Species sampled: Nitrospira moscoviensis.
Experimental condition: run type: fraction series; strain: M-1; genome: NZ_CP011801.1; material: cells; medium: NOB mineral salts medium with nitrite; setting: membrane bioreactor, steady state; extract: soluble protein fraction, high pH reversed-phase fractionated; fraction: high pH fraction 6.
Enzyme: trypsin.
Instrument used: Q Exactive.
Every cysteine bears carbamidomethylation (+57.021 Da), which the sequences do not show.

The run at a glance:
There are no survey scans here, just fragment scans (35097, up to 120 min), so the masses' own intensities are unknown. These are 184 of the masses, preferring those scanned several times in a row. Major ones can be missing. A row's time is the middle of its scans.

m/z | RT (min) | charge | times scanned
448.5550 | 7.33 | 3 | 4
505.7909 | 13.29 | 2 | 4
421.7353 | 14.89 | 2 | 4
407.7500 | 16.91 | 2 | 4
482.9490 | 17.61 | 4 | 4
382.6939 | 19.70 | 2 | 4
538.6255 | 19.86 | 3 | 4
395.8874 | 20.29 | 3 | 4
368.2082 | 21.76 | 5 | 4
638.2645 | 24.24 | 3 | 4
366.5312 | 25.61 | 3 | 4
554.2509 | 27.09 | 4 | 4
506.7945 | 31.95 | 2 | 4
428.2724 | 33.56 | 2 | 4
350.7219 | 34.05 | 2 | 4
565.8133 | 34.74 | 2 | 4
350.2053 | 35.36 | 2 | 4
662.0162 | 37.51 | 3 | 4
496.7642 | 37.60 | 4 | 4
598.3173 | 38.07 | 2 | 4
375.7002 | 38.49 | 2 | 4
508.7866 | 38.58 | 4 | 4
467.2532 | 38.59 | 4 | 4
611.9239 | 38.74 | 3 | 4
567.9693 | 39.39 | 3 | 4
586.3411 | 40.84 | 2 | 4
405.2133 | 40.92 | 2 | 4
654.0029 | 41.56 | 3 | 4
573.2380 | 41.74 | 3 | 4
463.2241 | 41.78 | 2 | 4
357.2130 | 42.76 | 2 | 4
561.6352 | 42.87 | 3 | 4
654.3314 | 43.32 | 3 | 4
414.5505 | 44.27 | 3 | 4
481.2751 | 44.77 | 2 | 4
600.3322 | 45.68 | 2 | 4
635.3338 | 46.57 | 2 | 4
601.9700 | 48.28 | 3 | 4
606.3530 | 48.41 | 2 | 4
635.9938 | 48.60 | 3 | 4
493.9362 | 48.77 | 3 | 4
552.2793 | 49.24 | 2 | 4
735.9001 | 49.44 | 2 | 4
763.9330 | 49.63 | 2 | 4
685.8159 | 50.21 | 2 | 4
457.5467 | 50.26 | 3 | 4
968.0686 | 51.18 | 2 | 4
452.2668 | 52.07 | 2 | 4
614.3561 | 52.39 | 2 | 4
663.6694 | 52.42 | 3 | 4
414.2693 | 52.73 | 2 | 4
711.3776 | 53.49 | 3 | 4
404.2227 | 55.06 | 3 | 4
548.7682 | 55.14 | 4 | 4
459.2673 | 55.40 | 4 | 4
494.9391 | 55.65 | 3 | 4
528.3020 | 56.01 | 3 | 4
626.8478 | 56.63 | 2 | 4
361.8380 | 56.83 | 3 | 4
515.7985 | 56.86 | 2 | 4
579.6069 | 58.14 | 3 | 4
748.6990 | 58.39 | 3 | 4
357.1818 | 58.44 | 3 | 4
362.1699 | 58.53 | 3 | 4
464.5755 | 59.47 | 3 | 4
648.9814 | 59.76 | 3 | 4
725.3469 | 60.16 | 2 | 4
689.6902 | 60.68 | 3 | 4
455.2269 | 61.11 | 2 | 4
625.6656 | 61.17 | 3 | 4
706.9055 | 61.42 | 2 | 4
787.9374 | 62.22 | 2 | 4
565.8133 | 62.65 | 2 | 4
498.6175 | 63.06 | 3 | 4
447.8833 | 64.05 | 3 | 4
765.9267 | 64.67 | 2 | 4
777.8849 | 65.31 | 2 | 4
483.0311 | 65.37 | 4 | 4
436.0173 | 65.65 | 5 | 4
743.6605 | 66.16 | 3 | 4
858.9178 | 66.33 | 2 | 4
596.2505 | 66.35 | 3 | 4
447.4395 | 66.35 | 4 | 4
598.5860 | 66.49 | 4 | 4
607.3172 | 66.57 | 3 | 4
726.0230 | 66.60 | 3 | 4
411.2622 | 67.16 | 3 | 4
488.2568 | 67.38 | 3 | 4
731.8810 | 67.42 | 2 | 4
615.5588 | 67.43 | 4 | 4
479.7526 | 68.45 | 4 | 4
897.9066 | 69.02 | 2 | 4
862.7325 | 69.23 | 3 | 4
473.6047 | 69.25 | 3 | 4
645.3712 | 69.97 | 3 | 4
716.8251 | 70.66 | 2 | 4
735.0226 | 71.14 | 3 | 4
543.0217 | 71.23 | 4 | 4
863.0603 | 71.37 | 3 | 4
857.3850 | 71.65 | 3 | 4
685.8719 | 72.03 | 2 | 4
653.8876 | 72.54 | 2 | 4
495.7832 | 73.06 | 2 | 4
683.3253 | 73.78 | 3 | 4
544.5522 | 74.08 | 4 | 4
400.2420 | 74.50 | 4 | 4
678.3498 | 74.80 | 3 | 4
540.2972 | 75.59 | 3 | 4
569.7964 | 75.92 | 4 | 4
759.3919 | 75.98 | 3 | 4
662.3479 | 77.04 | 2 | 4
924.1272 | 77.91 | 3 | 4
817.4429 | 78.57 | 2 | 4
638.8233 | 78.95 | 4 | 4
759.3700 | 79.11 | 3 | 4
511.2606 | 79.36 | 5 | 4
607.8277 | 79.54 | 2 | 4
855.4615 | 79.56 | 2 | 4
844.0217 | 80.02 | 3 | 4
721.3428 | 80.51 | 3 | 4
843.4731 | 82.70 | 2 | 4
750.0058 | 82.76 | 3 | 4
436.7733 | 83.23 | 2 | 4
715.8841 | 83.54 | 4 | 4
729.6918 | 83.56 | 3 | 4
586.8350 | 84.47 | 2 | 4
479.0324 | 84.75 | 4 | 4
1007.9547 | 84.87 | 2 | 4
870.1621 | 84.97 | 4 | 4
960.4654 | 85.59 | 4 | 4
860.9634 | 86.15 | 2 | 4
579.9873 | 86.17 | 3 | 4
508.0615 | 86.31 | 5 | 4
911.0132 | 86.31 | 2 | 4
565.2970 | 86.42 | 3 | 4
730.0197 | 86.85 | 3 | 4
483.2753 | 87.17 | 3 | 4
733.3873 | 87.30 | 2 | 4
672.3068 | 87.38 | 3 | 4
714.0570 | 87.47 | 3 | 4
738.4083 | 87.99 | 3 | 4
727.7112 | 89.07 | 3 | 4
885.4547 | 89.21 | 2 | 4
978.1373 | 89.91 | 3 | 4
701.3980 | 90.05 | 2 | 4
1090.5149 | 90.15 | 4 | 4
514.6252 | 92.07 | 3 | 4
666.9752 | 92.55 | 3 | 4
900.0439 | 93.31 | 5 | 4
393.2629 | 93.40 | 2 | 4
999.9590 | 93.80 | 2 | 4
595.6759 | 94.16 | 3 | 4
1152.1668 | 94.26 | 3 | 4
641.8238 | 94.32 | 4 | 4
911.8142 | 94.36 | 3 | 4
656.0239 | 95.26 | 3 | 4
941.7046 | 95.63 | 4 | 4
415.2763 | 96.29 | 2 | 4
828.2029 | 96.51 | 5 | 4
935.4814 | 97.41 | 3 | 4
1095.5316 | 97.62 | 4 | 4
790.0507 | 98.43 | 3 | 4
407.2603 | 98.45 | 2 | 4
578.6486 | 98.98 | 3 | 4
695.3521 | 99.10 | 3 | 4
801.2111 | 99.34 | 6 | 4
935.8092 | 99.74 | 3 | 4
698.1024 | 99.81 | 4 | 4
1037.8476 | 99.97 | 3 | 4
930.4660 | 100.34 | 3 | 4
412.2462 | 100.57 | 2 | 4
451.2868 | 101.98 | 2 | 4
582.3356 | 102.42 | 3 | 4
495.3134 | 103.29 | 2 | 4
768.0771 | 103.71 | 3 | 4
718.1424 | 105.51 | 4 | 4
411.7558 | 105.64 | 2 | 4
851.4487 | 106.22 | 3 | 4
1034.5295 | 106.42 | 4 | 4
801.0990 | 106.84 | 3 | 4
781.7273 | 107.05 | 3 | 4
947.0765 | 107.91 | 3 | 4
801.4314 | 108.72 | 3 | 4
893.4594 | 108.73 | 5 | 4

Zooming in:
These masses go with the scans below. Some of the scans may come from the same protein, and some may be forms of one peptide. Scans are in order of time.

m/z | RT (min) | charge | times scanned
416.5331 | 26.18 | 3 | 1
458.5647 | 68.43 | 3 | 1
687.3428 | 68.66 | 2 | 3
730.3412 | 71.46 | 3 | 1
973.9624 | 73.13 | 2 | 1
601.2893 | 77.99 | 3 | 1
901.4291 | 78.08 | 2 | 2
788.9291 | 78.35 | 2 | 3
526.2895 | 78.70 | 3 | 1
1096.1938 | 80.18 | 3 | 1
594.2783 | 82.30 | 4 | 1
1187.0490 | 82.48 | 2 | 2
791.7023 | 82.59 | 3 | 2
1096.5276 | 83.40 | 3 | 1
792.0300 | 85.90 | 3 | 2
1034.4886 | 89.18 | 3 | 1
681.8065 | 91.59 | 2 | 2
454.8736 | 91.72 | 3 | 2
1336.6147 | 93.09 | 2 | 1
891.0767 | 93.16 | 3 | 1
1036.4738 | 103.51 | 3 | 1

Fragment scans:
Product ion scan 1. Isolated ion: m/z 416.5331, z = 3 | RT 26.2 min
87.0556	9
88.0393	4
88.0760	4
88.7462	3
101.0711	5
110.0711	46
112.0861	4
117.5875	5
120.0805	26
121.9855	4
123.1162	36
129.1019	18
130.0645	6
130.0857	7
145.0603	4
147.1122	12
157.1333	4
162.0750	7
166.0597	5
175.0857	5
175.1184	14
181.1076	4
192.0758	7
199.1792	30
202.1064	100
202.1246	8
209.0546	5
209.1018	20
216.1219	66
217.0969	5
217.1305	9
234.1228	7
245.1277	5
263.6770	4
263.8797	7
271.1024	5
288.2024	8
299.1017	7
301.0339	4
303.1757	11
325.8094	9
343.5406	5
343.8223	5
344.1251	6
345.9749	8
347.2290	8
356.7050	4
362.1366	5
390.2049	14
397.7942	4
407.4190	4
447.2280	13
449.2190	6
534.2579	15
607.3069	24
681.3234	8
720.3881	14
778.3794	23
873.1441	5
Fragment matches: 175.12 y1 +R, 303.18 y3 +GA, 390.20 y4 +S, 447.23 y5 +G, 534.26 y6 +S, 681.32 y7 +F, 778.38 y8 +P, 449.22 y9-H2O++, 87.06 a1, 234.12 a2, 110.07 H immonium, 112.09 R-NH3 immonium, 120.08 F immonium
Top hit: NFAHPFSGSGAR, 99%
Source protein: Uncharacterized protein (NITMOv2_1066, A0A0K2GA87)

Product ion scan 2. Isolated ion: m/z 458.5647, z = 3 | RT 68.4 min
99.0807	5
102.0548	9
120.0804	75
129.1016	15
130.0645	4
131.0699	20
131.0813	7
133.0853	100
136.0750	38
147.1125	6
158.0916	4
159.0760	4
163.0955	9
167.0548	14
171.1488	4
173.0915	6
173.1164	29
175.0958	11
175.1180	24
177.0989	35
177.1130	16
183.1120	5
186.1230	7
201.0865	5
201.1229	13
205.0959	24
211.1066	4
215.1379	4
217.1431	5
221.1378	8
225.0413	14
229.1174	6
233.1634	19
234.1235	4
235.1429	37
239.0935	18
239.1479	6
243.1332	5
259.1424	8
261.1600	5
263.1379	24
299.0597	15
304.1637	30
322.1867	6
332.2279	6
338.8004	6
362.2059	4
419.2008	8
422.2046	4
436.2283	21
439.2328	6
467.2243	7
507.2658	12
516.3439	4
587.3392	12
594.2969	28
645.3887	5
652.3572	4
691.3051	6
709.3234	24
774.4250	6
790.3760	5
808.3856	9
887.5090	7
Fragment matches: 175.12 y1 +R, 322.19 y2 +F, 436.23 y3 +N, 507.27 y4 +A, 594.30 y5 +S, 709.32 y6 +D, 808.39 y7 +V, 205.10 b2 +GF, 304.16 b3 +V, 467.22 b4 +Y, 158.09 y1-NH3, 419.20 y3-NH3, 790.38 y7-H2O, 177.10 a2, 439.23 a4, 362.21 VYV internal, 120.08 F immonium, 136.08 Y immonium
Top hit: GFVYVVDSANFR, 99%
Source protein: Putative NHL repeat protein (NITMOv2_1342, A0A0K2G9Z7)
Likely co-fragmented peptide: FIEVLEEAIGKK [z=3] - 147.11 y1, 261.16 b2, 332.23 y3, 516.34 y5, 645.39 y6, 887.51 y8

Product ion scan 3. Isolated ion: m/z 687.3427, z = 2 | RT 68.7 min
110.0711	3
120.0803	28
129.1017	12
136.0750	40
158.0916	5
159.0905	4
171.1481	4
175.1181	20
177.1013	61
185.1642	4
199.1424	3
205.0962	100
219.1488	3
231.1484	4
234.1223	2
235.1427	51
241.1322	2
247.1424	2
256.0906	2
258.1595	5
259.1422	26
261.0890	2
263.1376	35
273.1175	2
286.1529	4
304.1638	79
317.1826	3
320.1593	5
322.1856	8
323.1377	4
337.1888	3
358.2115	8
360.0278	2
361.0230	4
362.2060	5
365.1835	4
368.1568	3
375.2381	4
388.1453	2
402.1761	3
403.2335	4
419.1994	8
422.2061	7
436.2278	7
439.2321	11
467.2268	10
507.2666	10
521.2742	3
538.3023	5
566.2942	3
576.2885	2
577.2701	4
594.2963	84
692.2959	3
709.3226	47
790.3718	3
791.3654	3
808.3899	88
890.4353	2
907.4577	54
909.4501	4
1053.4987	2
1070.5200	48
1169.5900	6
The same neutral mass as scan 2, in a different charge state and at about the same time. The peaks in common include that scan's b4, y1, y2, y3, y4, y5, y6 and y7.
Fragment matches: 175.12 y1 +R, 322.19 y2 +F, 436.23 y3 +N, 507.27 y4 +A, 594.30 y5 +S, 709.32 y6 +D, 808.39 y7 +V, 907.46 y8 +V, 1070.52 y9 +Y, 1169.59 y10 +V, 205.10 b2 +GF, 304.16 b3 +V, 467.23 b4 +Y, 566.29 b5 +V, 158.09 y1-NH3, 419.20 y3-NH3, 576.29 y5-H2O, 577.27 y5-NH3, 692.30 y6-NH3, 791.37 y7-NH3, 890.44 y8-NH3, 1053.50 y9-NH3, 286.15 b3-H2O, 177.10 a2, 439.23 a4, 538.30 a5, 171.15 VV-CO internal, 199.14 VV internal, 219.15 FV-CO internal, 235.14 VY-CO internal, 247.14 FV internal, 263.14 VY internal, 273.12 SAN internal, 362.21 VYV internal, 388.15 DSAN internal, 120.08 F immonium, 136.08 Y immonium
Top hit: GFVYVVDSANFR, 99%
Source protein: Putative NHL repeat protein (NITMOv2_1342, A0A0K2G9Z7)

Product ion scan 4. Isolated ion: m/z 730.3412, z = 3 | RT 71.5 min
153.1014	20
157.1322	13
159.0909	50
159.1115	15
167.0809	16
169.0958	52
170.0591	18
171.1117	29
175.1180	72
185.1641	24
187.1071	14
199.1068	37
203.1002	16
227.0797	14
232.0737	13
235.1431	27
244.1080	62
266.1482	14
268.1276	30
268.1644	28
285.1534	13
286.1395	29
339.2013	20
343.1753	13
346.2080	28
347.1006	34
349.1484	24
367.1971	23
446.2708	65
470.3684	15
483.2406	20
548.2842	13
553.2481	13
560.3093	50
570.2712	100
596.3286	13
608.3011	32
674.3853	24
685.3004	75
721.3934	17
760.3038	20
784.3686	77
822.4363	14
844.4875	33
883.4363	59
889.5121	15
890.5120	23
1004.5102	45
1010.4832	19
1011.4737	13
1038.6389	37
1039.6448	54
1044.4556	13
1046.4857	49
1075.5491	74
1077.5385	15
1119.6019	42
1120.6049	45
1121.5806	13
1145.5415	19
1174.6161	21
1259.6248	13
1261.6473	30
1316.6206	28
Fragment matches: 175.12 y1 +R, 483.24 y4 +GNH, 570.27 y5 +S, 685.30 y6 +D, 784.37 y7 +V, 883.44 y8 +V, 1046.49 y9 +Y, 1259.62 y11 +NV, 1316.62 y12 +G, 244.11 b2 +WG, 343.18 b3 +V, 760.30 b7, 1044.46 b10 +LGN, 553.25 y5-NH3, 285.15 LGN internal, 347.10 ACD internal, 159.09 W immonium
Top hit: WGVACDALGNVYVVDSGNHR, 99%
Source protein: Putative NHL repeat protein (NITMOv2_1342, A0A0K2G9Z7)

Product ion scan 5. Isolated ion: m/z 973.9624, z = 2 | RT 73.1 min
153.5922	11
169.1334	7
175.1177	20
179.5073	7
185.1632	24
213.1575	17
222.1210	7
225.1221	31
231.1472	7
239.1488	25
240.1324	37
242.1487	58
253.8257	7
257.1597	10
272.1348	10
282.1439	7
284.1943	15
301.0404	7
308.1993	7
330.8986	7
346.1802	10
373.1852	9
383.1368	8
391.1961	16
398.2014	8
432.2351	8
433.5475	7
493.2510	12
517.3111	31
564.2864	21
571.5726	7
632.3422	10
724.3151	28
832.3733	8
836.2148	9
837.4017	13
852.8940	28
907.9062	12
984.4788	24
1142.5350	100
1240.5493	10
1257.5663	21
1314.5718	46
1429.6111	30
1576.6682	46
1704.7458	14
Fragment matches: 175.12 y1 +R, 346.18 y3 +GN, 493.25 y4 +F, 564.29 y5 +A, 724.32 y6 +C, 837.40 y7 +L, 984.48 y8 +F, 1142.54 y10 +GT, 1257.57 y11 +N[Deamidated], 1314.57 y12 +G, 1429.61 y13 +D, 1576.67 y14 +F, 1704.75 y15 +K, 852.89 y15++, 242.15 b2 +IQ, 517.31 b4 +KF, 632.34 b5 +D, 272.13 y2-NH3, 1240.55 y11-NH3, 907.91 y16-H2O++, 225.12 b2-NH3, 257.16 QK internal, 391.20 KFD internal
Top hit: IQKFDGN[Deamidated]GTFLCAFGNR with an M+1 precursor, 90%
Source protein: Putative NHL repeat protein (NITMOv2_1342, A0A0K2G9Z7)

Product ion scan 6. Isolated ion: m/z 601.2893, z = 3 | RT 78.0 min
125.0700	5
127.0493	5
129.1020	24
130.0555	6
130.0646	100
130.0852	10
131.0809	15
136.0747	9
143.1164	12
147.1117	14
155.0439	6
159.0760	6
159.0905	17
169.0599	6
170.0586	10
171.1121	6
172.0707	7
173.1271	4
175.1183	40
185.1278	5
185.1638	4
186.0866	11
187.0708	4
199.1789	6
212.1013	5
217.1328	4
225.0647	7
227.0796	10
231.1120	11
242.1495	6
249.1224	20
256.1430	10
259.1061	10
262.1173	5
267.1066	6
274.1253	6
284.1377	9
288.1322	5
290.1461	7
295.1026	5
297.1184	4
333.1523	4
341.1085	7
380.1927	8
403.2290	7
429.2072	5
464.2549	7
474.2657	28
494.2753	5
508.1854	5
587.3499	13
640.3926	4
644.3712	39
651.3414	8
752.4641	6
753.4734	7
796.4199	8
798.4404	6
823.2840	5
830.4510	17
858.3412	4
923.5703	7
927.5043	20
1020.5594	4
Fragment matches: 175.12 y1 +R, 290.15 y2 +D, 403.23 y3 +I, 474.27 y4 +A, 587.35 y5 +I, 644.37 y6 +G, 830.45 y7 +W, 927.50 y8 +P, 464.25 y8++, 172.07 b2 +GN, 155.04 b2-NH3, 341.11 b4-NH3, 858.34 b9-NH3, 242.15 GIA internal, 333.15 GQF internal, 159.09 W immonium
Top hit: GNGEGQFNAPWGIAIDR, 99%
Source protein: Putative NHL repeat protein (NITMOv2_1342, A0A0K2G9Z7)

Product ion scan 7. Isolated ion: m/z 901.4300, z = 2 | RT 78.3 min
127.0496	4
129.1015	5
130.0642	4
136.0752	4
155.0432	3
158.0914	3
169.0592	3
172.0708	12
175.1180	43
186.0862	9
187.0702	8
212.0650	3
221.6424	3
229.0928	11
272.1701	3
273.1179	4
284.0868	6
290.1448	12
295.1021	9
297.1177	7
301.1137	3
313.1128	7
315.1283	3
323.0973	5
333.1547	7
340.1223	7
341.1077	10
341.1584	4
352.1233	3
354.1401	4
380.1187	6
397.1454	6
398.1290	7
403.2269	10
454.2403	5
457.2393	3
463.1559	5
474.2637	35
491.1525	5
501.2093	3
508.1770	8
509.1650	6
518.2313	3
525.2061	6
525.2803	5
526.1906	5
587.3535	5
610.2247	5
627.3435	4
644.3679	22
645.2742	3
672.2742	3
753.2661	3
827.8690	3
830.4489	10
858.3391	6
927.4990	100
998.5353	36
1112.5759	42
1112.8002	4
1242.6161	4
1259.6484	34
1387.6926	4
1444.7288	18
Same neutral mass as scan 6, in a different charge state and at about the same time. The peaks in common include that scan's y1, y2, y3, y4, y5, y6, y7 and y8.
Fragment matches: 175.12 y1 +R, 290.14 y2 +D, 403.23 y3 +I, 474.26 y4 +A, 587.35 y5 +I, 644.37 y6 +G, 830.45 y7 +W, 927.50 y8 +P, 998.54 y9 +A, 1112.58 y10 +N, 1259.65 y11 +F, 1387.69 y12 +Q, 1444.73 y13 +G, 172.07 b2 +GN, 229.09 b3 +G, 158.09 y1-NH3, 273.12 y2-NH3, 457.24 y4-NH3, 627.34 y6-NH3, 1242.62 y11-NH3, 155.04 b2-NH3, 212.07 b3-NH3, 340.12 b4-H2O, 341.11 b4-NH3, 397.15 b5-H2O, 398.13 b5-NH3, 525.21 b6-H2O, 526.19 b6-NH3, 672.27 b7-H2O, 858.34 b9-NH3, 169.06 GE-H2O internal, 186.09 GQ internal, 187.07 GE internal, 297.12 EGQ-H2O internal, 301.11 NGE internal, 315.13 EGQ internal, 333.15 GQF internal, 341.16 PWG internal, 454.24 PWGI internal, 525.28 PWGIA internal
Top hit: GNGEGQFNAPWGIAIDR, 99%
Source protein: Putative NHL repeat protein (NITMOv2_1342, A0A0K2G9Z7)

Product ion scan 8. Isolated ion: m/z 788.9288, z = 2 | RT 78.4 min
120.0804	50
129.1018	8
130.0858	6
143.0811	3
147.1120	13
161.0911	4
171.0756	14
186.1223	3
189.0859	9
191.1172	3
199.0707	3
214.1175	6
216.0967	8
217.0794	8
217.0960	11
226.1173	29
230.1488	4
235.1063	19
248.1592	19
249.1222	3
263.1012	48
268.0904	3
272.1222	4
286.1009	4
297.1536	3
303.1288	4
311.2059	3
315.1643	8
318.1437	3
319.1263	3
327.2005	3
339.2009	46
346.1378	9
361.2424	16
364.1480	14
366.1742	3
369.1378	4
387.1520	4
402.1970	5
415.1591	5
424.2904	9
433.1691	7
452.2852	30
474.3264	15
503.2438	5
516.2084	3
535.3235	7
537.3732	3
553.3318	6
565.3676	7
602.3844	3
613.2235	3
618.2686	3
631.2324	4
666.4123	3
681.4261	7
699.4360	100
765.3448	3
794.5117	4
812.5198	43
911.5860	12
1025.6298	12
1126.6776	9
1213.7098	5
Fragment matches: 147.11 y1 +K, 248.16 y2 +T, 361.24 y3 +L, 474.33 y4 +L, 602.38 y5 +Q, 699.44 y6 +P, 812.52 y7 +L, 911.59 y8 +V, 1025.63 y9 +N, 1126.68 y10 +T, 1213.71 y11 +S, 263.10 b2 +FD, 364.15 b3 +T, 765.34 b7, 129.10 y1-H2O, 130.09 y1-NH3, 230.15 y2-H2O, 681.43 y6-H2O, 794.51 y7-H2O, 346.14 b3-H2O, 433.17 b4-H2O, 235.11 a2, 161.09 TS-CO internal, 171.08 TS-H2O internal, 186.12 NV-CO internal, 189.09 TS internal, 199.07 DT-H2O internal, 214.12 NV internal, 216.10 TN internal, 217.08 DT internal, 226.12 PQ internal, 297.15 TNV-H2O internal, 303.13 STN internal, 315.16 TNV internal, 327.20 NVL internal, 339.20 LPQ internal, 402.20 STNV internal, 452.29 LPQL internal, 553.33 PQLLT internal, 120.08 F immonium
Top hit: FDTSTNVLPQLLTK, 99%
Source protein: Putative NHL repeat protein (NITMOv2_1342, A0A0K2G9Z7)

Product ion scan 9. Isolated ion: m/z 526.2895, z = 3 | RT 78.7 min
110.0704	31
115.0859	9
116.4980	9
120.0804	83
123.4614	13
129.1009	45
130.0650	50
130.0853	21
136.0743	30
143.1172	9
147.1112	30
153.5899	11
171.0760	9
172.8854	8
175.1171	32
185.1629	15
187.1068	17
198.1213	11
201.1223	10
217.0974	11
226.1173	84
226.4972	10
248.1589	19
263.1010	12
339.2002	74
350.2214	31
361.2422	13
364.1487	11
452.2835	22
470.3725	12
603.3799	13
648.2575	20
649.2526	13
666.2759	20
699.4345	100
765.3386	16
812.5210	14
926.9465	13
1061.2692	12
Same neutral mass as scan 8, at another charge and at about the same time. Recurring here: scan 8's b2, b3, b7, y1, y2, y3, y6 and y7.
Fragment matches: 147.11 y1 +K, 248.16 y2 +T, 361.24 y3 +L, 699.43 y6 +PQL, 350.22 y6++, 812.52 y7 +L, 263.10 b2 +FD, 364.15 b3 +T, 666.28 b6 +STN, 765.34 b7 +V, 129.10 y1-H2O, 130.09 y1-NH3, 648.26 b6-H2O, 198.12 PQ-CO internal, 226.12 PQ internal, 339.20 LPQ internal, 452.28 LPQL internal, 120.08 F immonium
Top hit: FDTSTNVLPQLLTK, 99%
Source protein: Putative NHL repeat protein (NITMOv2_1342, A0A0K2G9Z7)

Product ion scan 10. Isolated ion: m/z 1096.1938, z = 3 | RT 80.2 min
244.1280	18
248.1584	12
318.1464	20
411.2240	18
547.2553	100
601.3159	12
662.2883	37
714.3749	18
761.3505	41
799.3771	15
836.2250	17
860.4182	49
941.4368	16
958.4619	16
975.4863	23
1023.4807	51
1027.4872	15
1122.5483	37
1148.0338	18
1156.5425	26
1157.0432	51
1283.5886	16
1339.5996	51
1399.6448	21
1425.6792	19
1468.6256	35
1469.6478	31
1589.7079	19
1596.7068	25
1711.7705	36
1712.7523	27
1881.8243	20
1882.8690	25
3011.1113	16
Fragment matches: 547.26 y5, 662.29 y6 +D, 761.35 y7 +V, 860.42 y8 +V, 1023.48 y9 +Y, 1122.55 y10 +V, 1339.60 y12 +GC, 1711.77 y15 +DKE, 941.44 y17++ +AV, 1156.54 y21++, 714.37 b7, 975.49 b9 +NF, 1148.03 y21-NH3++, 958.46 b9-NH3, 244.13 DK internal, 1157.04 y21++ iso1
Top hit: GKTEGQLNFPYGIAVDKEGCVYVVDSGNNR, 90%
Source protein: Putative NHL repeat protein (NITMOv2_1342, A0A0K2G9Z7)

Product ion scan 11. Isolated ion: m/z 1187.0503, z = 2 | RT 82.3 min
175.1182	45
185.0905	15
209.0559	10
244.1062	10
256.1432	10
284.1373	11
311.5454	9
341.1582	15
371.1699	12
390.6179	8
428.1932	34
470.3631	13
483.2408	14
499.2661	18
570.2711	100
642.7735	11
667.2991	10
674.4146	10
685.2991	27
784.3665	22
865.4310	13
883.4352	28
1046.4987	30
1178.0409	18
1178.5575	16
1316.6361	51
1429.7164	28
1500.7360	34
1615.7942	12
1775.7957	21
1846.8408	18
Relative to scan 4, this peptide measures about 184.08 Da heavier. Shared peaks include scan 4's y1, y4, y5, y6, y7, y8, y9 and y12. Moved by the same mass: scan 4's b2 to 428.19 (b4 here).
Fragment matches: 175.12 y1 +R, 483.24 y4 +GNH, 570.27 y5 +S, 685.30 y6 +D, 784.37 y7 +V, 883.44 y8 +V, 1046.50 y9 +Y, 1316.64 y12 +GNV, 1429.72 y13 +L, 1500.74 y14 +A, 1615.79 y15 +D, 1775.80 y16 +C, 1846.84 y17 +A, 185.09 b2 +SP, 371.17 b3 +W, 428.19 b4 +G, 865.43 y8-H2O, 1178.04 p-H2O++, 244.11 WG internal, 256.14 PW-CO internal, 284.14 PW internal, 341.16 PWG internal
Top hit: SPWGVACDALGNVYVVDSGNHR, 99%
Source protein: Putative NHL repeat protein (NITMOv2_1342, A0A0K2G9Z7)

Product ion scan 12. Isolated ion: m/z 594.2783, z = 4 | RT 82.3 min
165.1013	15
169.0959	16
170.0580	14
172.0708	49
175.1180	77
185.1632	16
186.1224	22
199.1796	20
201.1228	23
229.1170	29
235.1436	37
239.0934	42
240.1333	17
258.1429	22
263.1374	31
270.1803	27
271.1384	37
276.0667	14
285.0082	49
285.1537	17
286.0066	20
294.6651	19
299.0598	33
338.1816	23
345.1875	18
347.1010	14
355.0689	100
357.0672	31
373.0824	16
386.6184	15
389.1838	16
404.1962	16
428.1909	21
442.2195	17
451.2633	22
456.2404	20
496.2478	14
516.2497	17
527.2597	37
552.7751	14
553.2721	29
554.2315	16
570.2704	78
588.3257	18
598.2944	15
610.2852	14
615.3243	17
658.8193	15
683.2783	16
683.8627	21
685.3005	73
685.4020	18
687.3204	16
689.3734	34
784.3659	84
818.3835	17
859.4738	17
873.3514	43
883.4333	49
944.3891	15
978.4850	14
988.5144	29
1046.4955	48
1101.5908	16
Fragment matches: 175.12 y1 +R, 570.27 y5, 685.30 y6 +D, 784.37 y7 +V, 883.43 y8 +V, 442.22 y8++, 1046.50 y9 +Y, 658.82 y12++ +GNV, 428.19 b4, 527.26 b5 +V, 598.29 b6 +A, 873.35 b8 +CD, 944.39 b9 +A, 271.14 GNV internal, 285.15 LGN internal, 347.10 ACD internal
Top hit: SPWGVACDALGNVYVVDSGNHR with an M+1 precursor, 99%
Source protein: Putative NHL repeat protein (NITMOv2_1342, A0A0K2G9Z7)

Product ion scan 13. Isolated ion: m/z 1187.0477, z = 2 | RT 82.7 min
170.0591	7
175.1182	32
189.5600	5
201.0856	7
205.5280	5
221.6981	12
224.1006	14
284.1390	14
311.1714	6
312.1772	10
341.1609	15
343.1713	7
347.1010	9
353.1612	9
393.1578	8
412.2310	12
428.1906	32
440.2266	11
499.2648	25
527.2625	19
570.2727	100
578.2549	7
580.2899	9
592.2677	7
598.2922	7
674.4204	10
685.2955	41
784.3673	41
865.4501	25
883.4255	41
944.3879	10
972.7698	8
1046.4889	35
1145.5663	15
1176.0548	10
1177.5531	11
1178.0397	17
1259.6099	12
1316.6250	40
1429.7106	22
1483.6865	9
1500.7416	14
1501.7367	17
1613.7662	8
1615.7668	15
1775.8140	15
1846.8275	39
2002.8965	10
Same precursor as scan 11 and at about the same time. The peaks in common include that scan's y8, y9, y12, y13, y14, y15, y16 and y17.
Fragment matches: 175.12 y1 +R, 312.18 y2 +H, 570.27 y5 +SGN, 685.30 y6 +D, 784.37 y7 +V, 883.43 y8 +V, 1046.49 y9 +Y, 1145.57 y10 +V, 1259.61 y11 +N, 1316.63 y12 +G, 1429.71 y13 +L, 1500.74 y14 +A, 1615.77 y15 +D, 1775.81 y16 +C, 1846.83 y17 +A, 2002.90 y19 +GV, 428.19 b4, 527.26 b5 +V, 598.29 b6 +A, 944.39 b9 +CDA, 353.16 b3-H2O, 580.29 b6-H2O, 343.17 a3, 499.26 a5, 1178.04 p-H2O++, 284.14 PW internal, 341.16 PWG internal, 347.10 ACD internal, 440.23 PWGV internal, 1501.74 y14 iso1
Top hit: SPWGVACDALGNVYVVDSGNHR, 99%
Source protein: Putative NHL repeat protein (NITMOv2_1342, A0A0K2G9Z7)

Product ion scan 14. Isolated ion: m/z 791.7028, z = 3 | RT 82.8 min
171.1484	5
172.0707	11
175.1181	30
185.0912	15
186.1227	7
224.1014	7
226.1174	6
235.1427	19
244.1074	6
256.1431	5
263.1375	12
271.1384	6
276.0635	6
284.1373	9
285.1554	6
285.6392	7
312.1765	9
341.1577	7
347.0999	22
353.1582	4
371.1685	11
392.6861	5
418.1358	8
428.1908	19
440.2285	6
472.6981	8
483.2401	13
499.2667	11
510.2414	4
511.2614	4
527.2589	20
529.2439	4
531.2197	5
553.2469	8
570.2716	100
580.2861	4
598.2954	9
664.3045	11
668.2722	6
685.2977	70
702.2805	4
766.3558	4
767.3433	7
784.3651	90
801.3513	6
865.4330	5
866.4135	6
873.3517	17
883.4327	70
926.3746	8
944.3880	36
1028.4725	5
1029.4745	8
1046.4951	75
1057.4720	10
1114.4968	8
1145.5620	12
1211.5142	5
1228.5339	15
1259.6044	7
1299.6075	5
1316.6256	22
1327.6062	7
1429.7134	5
Same neutral mass as scan 11, at another charge. The peaks in common include that scan's y4, y5, y6, y7, y8, y9, y12 and y13.
Fragment matches: 175.12 y1 +R, 312.18 y2 +H, 483.24 y4 +GN, 570.27 y5 +S, 285.64 y5++, 685.30 y6 +D, 784.37 y7 +V, 392.69 y7++, 883.43 y8 +V, 1046.50 y9 +Y, 1145.56 y10 +V, 1259.60 y11 +N, 1316.63 y12 +G, 1429.71 y13 +L, 185.09 b2 +SP, 371.17 b3 +W, 428.19 b4 +G, 527.26 b5 +V, 598.30 b6 +A, 873.35 b8 +CD, 944.39 b9 +A, 1057.47 b10 +L, 1114.50 b11 +G, 1228.53 b12 +N, 1327.61 b13 +V, 553.25 y5-NH3, 668.27 y6-NH3, 766.36 y7-H2O, 767.34 y7-NH3, 866.41 y8-NH3, 1029.47 y9-NH3, 1299.61 y12-NH3, 353.16 b3-H2O, 580.29 b6-H2O, 926.37 b9-H2O, 1211.51 b12-NH3, 499.27 a5, 172.07 GN internal, 235.14 VY-CO internal, 244.11 WG internal, 256.14 PW-CO internal, 263.14 VY internal, 271.14 GNV internal, 276.06 CD internal, 284.14 PW internal, 285.16 LGN internal, 341.16 PWG internal, 347.10 ACD internal, 418.14 ACDA internal, 440.23 PWGV internal, 511.26 PWGVA internal
Top hit: SPWGVACDALGNVYVVDSGNHR, 80%; PSWGVACDALGNVYVVDSGNHR, 20%
The peaks leave doubt about the order of one residue pair.
Source protein: Putative NHL repeat protein (NITMOv2_1342, A0A0K2G9Z7), if the peptide is right

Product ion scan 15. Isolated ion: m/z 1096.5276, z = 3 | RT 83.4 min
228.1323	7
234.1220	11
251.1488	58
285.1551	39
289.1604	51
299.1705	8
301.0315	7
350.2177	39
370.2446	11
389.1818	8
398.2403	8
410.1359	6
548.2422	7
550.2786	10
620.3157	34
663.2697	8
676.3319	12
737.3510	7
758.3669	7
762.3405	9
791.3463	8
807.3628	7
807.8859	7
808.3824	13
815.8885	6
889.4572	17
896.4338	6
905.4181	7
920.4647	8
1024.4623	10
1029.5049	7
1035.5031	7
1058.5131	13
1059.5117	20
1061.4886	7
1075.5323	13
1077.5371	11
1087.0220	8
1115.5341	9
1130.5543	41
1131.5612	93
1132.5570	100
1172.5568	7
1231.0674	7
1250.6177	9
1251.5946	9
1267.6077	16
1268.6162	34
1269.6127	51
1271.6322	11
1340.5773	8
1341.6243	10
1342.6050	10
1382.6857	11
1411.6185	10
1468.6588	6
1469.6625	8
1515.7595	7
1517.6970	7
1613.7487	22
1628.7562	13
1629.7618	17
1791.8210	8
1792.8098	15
Relative to scan 10, this peptide measures about 1.00 Da heavier. Moved by the same mass: that scan's y7 to 762.34, y9 to 1024.46, y12 to 1340.58.
Fragment matches: 289.16 y2 +NR, 548.24 y5 +SGN[Deamidated], 663.27 y6 +D, 762.34 y7 +V, 1024.46 y9 +YV, 1340.58 y12 +GCV, 1132.56 b21++
Top hit: GKTEGQLNFPYGIAVDKEGCVYVVDSGN[Deamidated]NR, 50%; anything else, 50%
Source protein: Putative NHL repeat protein (NITMOv2_1342, A0A0K2G9Z7), if the peptide is right

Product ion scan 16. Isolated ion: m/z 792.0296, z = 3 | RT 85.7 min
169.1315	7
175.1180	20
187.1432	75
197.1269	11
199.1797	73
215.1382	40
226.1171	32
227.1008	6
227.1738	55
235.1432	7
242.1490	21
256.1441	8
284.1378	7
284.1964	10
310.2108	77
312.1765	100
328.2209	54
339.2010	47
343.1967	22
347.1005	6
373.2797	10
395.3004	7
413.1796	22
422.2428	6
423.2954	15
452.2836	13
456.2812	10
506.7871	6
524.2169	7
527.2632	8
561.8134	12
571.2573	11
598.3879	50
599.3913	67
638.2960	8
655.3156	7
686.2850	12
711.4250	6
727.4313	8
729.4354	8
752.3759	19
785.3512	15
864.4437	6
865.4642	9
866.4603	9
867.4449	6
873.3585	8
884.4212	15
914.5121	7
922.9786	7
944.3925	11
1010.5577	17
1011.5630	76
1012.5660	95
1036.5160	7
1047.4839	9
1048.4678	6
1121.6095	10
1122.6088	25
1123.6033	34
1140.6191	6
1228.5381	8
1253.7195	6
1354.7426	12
Relative to scan 11, this peptide measures about 0.98 Da heavier. Recurring here: scan 11's y1. Shifted by that mass: that scan's y5 to 571.26, y6 to 686.29, y7 to 785.35, y8 to 884.42, y9 to 1047.48.
Fragment matches: 175.12 y1 +R, 312.18 y2 +H, 571.26 y5 +SGN[Deamidated], 686.29 y6 +D, 785.35 y7 +V, 884.42 y8 +V, 1047.48 y9 +Y, 527.26 b5, 873.36 b8 +ACD, 944.39 b9 +A, 1228.54 b12 +LGN
Top hit: SPWGVACDALGNVYVVDSGN[Deamidated]HR, 98%
Source protein: Putative NHL repeat protein (NITMOv2_1342, A0A0K2G9Z7)

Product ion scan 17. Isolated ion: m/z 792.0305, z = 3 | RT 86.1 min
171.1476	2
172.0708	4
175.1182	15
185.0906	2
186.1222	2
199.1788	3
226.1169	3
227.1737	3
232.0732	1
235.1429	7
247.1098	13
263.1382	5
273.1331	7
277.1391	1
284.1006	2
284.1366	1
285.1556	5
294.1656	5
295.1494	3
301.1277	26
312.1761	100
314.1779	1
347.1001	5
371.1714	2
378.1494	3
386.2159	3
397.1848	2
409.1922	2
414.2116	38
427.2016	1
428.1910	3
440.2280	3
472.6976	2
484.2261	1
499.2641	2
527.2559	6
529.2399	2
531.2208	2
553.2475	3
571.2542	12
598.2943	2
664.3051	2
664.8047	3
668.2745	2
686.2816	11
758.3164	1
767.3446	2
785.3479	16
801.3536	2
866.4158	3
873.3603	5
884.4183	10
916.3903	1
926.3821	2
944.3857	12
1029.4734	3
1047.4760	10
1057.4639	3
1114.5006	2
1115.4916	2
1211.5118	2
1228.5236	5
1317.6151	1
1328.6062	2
Same precursor as scan 16 and at about the same time. The peaks in common include that scan's b12, y1, y2, y5, y6, y7, y8 and y9.
Fragment matches: 175.12 y1 +R, 312.18 y2 +H, 427.20 y3 +N[Deamidated], 484.23 y4 +G, 571.25 y5 +S, 686.28 y6 +D, 785.35 y7 +V, 884.42 y8 +V, 1047.48 y9 +Y, 1317.62 y12 +GNV, 185.09 b2 +SP, 371.17 b3 +W, 428.19 b4 +G, 527.26 b5 +V, 598.29 b6 +A, 758.32 b7 +C, 873.36 b8 +D, 944.39 b9 +A, 1057.46 b10 +L, 1114.50 b11 +G, 1228.52 b12 +N, 294.17 y2-H2O, 295.15 y2-NH3, 409.19 y3-H2O, 553.25 y5-H2O, 668.27 y6-H2O, 767.34 y7-H2O, 866.42 y8-H2O, 1029.47 y9-H2O, 926.38 b9-H2O, 1211.51 b12-NH3, 499.26 a5, 916.39 a9, 172.07 GN internal, 232.07 AC internal, 235.14 VY-CO internal, 263.14 VY internal, 284.14 PW internal, 285.16 LGN internal, 347.10 ACD internal, 414.21 WGVA internal, 440.23 PWGV internal
Top hit: SPWGVACDALGNVYVVDSGN[Deamidated]HR, 85%; SPWGVACDALGNVYVVDSGNHR[Deamidated], 10%
Localization is not certain.
Source protein: Putative NHL repeat protein (NITMOv2_1342, A0A0K2G9Z7)

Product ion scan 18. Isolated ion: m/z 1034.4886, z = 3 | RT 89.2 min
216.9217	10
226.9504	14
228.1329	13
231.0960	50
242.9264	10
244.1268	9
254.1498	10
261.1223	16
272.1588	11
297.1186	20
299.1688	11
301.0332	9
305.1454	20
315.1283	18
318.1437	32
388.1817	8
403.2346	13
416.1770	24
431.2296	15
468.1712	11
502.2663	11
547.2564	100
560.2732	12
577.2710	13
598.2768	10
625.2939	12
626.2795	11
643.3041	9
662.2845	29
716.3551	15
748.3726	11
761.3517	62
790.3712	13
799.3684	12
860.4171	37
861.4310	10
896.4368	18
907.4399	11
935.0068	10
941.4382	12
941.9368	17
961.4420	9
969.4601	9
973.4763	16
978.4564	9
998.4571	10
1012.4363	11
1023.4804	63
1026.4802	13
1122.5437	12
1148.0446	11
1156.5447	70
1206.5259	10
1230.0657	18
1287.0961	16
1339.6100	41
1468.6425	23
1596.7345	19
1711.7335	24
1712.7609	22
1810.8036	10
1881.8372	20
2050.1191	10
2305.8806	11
Compared with scan 10, the neutral mass is about 185.12 Da lighter. The peaks in common include that scan's y6, y7, y8, y9, y10, y12, y17++ and y21++. Moved by the same mass: scan 10's b9 to 790.37 (b7 here).
Fragment matches: 547.26 y5, 662.28 y6 +D, 761.35 y7 +V, 860.42 y8 +V, 1023.48 y9 +Y, 1122.54 y10 +V, 1339.61 y12 +GC, 1468.64 y13 +E, 1596.73 y14 +K, 1810.80 y16 +VD, 941.44 y17++ +A, 1026.48 y19++ +GI, 1156.54 y21++ +PY, 1230.07 y22++ +F, 1287.10 y23++ +N, 231.10 b2 +TE, 416.18 b4 +GQ, 643.30 b6 +LN, 790.37 b7 +F, 1148.04 y21-NH3++, 625.29 b6-H2O, 626.28 b6-NH3, 388.18 a4, 228.13 LN internal, 244.13 DK internal, 261.12 PY internal, 297.12 EGQ-H2O internal, 299.17 GQL internal, 315.13 EGQ internal, 318.14 PYG internal, 431.23 PYGI internal, 502.27 PYGIA internal, 941.94 y17++ iso1
Top hit: TEGQLNFPYGIAVDKEGCVYVVDSGNNR, 99%
Source protein: Putative NHL repeat protein (NITMOv2_1342, A0A0K2G9Z7)

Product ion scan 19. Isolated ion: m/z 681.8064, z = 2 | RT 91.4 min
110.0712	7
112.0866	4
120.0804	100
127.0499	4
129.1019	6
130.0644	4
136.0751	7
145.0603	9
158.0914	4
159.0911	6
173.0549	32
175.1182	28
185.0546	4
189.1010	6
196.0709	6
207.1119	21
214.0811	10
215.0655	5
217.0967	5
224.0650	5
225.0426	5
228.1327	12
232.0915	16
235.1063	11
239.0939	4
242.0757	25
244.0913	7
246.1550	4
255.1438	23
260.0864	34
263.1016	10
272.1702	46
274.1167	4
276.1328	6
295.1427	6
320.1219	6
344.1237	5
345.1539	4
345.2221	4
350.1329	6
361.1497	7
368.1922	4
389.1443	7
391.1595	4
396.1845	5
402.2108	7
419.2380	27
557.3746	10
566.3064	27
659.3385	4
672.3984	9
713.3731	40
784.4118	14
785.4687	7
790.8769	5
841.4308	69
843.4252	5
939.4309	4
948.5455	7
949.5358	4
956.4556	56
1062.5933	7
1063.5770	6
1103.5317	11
Fragment matches: 175.12 y1 +R, 272.17 y2 +P, 419.24 y3 +F, 566.31 y4 +F, 713.37 y5 +F, 784.41 y6 +A, 841.43 y7 +G, 956.46 y8 +D, 1103.53 y9 +F, 173.05 b2 +DG, 260.09 b3 +S, 158.09 y1-NH3, 255.14 y2-NH3, 402.21 y3-NH3, 939.43 y8-NH3, 242.08 b3-H2O, 389.14 b4-H2O, 145.06 a2, 232.09 a3, 207.11 SF-CO internal, 217.10 SF-H2O internal, 235.11 SF internal, 244.09 DGA internal, 263.10 FD internal, 276.13 GAF internal, 295.14 FF internal, 320.12 FDG internal, 350.13 SFD internal, 391.16 FDGA internal, 112.09 R-NH3 immonium, 120.08 F immonium
Top hit: DGSFDGAFFFPR, 99%
Source protein: Putative NHL repeat protein (NITMOv2_1342, A0A0K2G9Z7)

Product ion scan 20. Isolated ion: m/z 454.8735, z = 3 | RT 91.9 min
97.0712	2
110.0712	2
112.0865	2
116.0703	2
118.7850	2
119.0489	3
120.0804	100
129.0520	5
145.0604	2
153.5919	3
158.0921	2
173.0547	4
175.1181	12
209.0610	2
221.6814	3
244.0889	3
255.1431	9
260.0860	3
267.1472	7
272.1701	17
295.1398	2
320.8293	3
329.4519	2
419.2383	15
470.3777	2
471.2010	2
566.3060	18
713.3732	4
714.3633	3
Same neutral mass as scan 19, at another charge. Recurring here: scan 19's b2, b3, y1, y2, y3, y4 and y5.
Fragment matches: 175.12 y1 +R, 272.17 y2 +P, 419.24 y3 +F, 566.31 y4 +F, 713.37 y5 +F, 173.05 b2 +DG, 260.09 b3 +S, 158.09 y1-NH3, 255.14 y2-NH3, 145.06 a2, 267.15 FF-CO internal, 295.14 FF internal, 112.09 R-NH3 immonium, 120.08 F immonium
Top hit: DGSFDGAFFFPR, 99%
Source protein: Putative NHL repeat protein (NITMOv2_1342, A0A0K2G9Z7)

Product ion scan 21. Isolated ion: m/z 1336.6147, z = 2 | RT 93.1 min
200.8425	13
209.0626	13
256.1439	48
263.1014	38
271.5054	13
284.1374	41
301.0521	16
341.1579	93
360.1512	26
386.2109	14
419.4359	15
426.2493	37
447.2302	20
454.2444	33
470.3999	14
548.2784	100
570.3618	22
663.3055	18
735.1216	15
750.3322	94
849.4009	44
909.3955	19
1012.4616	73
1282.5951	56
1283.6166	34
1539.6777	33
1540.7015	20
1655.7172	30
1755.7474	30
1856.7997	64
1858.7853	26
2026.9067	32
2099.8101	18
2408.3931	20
Fragment matches: 447.23 y4, 548.28 y5 +T, 663.31 y6 +D, 750.33 y7 +S, 849.40 y8 +V, 1012.46 y9 +Y, 1282.60 y12 +GNV, 1539.68 y14 +QE, 1755.75 y16 +TD, 1856.80 y17 +T, 2026.91 y19 +GI, 263.10 b2 +FD, 256.14 PW-CO internal, 284.14 PW internal, 341.16 PWG internal, 454.24 PWGI internal
Top hit: FDVPWGITTDQEGNVYVSDTSNAR with an M+1 precursor, 99%
Source protein: Putative NHL repeat protein (NITMOv2_1342, A0A0K2G9Z7)

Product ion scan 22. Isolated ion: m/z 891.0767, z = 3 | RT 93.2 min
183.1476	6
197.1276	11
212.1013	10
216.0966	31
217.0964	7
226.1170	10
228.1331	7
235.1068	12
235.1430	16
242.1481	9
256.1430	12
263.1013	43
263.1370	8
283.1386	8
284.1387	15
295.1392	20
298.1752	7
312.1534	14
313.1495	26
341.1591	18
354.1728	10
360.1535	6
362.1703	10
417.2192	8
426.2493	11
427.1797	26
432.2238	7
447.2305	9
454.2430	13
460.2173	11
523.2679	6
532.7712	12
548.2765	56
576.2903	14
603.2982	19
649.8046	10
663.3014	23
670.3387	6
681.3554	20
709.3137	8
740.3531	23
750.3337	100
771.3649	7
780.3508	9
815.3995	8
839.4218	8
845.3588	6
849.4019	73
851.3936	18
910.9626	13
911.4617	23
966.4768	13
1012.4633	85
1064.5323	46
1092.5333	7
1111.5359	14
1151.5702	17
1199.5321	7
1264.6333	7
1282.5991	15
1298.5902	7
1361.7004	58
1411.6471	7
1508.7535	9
Fragment matches: 447.23 y4, 548.28 y5 +T, 663.30 y6 +D, 750.33 y7 +S, 849.40 y8 +V, 1012.46 y9 +Y, 1111.54 y10 +V, 1282.60 y12 +GN, 1411.65 y13 +E, 263.10 b2 +FD, 362.17 b3 +V, 815.40 b7, 235.11 a2, 312.15 DVP internal, 341.16 PWG internal, 454.24 PWGI internal
Top hit: FDVPWGITTDQEGNVYVSDTSNAR, 99%
Source protein: Putative NHL repeat protein (NITMOv2_1342, A0A0K2G9Z7)

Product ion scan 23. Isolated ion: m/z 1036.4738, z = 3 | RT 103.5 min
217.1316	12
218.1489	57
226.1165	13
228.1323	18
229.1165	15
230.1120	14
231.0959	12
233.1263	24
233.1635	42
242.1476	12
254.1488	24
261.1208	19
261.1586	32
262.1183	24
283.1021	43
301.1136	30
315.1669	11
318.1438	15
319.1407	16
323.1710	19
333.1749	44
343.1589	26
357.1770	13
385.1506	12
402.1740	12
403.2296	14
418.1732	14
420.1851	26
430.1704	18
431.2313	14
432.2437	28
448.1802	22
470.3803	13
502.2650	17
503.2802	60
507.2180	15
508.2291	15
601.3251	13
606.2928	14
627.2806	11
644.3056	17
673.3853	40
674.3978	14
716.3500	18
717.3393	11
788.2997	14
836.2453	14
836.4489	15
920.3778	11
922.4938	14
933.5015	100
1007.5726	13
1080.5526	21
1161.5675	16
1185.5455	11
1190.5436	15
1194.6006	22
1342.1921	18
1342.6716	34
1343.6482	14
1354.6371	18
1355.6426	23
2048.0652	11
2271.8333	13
Fragment matches: 218.15 y2 +AK, 333.17 y3 +D, 432.24 y4 +V, 503.28 y5 +A, 673.39 y7 +GI, 836.45 y8 +Y, 933.50 y9 +P, 1194.60 y11 +NF, 301.11 b3 +EGN, 448.18 b4 +F, 315.17 y3-H2O, 283.10 b3-H2O, 430.17 b4-H2O, 644.31 b6-H2O, 420.19 a4, 242.15 GIA internal, 262.12 GGF internal, 318.14 PYG internal, 319.14 GNF internal, 357.18 AVDA internal, 502.27 PYGIA internal
Top hit: EGNFITQWGGFGN[Deamidated]GDGQFNFPYGIAVDAK, 70%; EGNFITQWGGFGNGDGQFN[Deamidated]FPYGIAVDAK, 5%; anything else, 25%
Source protein: Putative NHL repeat protein (NITMOv2_1342, A0A0K2G9Z7), if the peptide is right

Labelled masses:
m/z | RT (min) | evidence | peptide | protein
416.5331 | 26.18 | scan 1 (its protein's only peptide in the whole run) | NFAHPFSGSGAR | Uncharacterized protein (A0A0K2GA87) (rests on one peptide)
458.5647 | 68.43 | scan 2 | GFVYVVDSANFR | Putative NHL repeat protein (A0A0K2G9Z7)
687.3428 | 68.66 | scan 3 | GFVYVVDSANFR | Putative NHL repeat protein (A0A0K2G9Z7)
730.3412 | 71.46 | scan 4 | WGVACDALGNVYVVDSGNHR | Putative NHL repeat protein (A0A0K2G9Z7)
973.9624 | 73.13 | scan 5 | IQKFDGN[Deamidated]GTFLCAFGNR with an M+1 precursor | Putative NHL repeat protein (A0A0K2G9Z7)
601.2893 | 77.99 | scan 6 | GNGEGQFNAPWGIAIDR | Putative NHL repeat protein (A0A0K2G9Z7)
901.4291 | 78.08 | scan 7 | GNGEGQFNAPWGIAIDR | Putative NHL repeat protein (A0A0K2G9Z7)
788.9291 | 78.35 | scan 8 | FDTSTNVLPQLLTK | Putative NHL repeat protein (A0A0K2G9Z7)
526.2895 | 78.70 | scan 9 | FDTSTNVLPQLLTK | Putative NHL repeat protein (A0A0K2G9Z7)
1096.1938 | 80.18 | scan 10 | GKTEGQLNFPYGIAVDKEGCVYVVDSGNNR | Putative NHL repeat protein (A0A0K2G9Z7)
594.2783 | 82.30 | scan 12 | SPWGVACDALGNVYVVDSGNHR with an M+1 precursor | Putative NHL repeat protein (A0A0K2G9Z7)
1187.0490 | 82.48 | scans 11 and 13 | SPWGVACDALGNVYVVDSGNHR | Putative NHL repeat protein (A0A0K2G9Z7)
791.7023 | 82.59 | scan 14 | SPWGVACDALGNVYVVDSGNHR (uncertain) | Putative NHL repeat protein (A0A0K2G9Z7), if the peptide is right
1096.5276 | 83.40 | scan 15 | GKTEGQLNFPYGIAVDKEGCVYVVDSGN[Deamidated]NR (uncertain) | Putative NHL repeat protein (A0A0K2G9Z7), if the peptide is right
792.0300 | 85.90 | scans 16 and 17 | SPWGVACDALGNVYVVDSGN[Deamidated]HR | Putative NHL repeat protein (A0A0K2G9Z7)
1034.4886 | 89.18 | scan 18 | TEGQLNFPYGIAVDKEGCVYVVDSGNNR | Putative NHL repeat protein (A0A0K2G9Z7)
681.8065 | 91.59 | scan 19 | DGSFDGAFFFPR | Putative NHL repeat protein (A0A0K2G9Z7)
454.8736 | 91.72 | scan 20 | DGSFDGAFFFPR | Putative NHL repeat protein (A0A0K2G9Z7)
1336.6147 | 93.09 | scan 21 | FDVPWGITTDQEGNVYVSDTSNAR with an M+1 precursor | Putative NHL repeat protein (A0A0K2G9Z7)
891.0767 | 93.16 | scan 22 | FDVPWGITTDQEGNVYVSDTSNAR | Putative NHL repeat protein (A0A0K2G9Z7)
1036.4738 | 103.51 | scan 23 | EGNFITQWGGFGN[Deamidated]GDGQFNFPYGIAVDAK (uncertain) | Putative NHL repeat protein (A0A0K2G9Z7), if the peptide is right

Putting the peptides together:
- Scans 2, 3, 4, 5, 6, 7, 8, 9, 10, 11, 12, 13, 16, 17, 18, 19, 20, 21 and 22: 10 peptides of Putative NHL repeat protein (NITMOv2_1342, A0A0K2G9Z7). These scans cover residues 269-292, 309-320, 365-433, 770-786, 789-800 and 852-865 of its 989 residues. Scans 14, 15 and 23 may belong here too.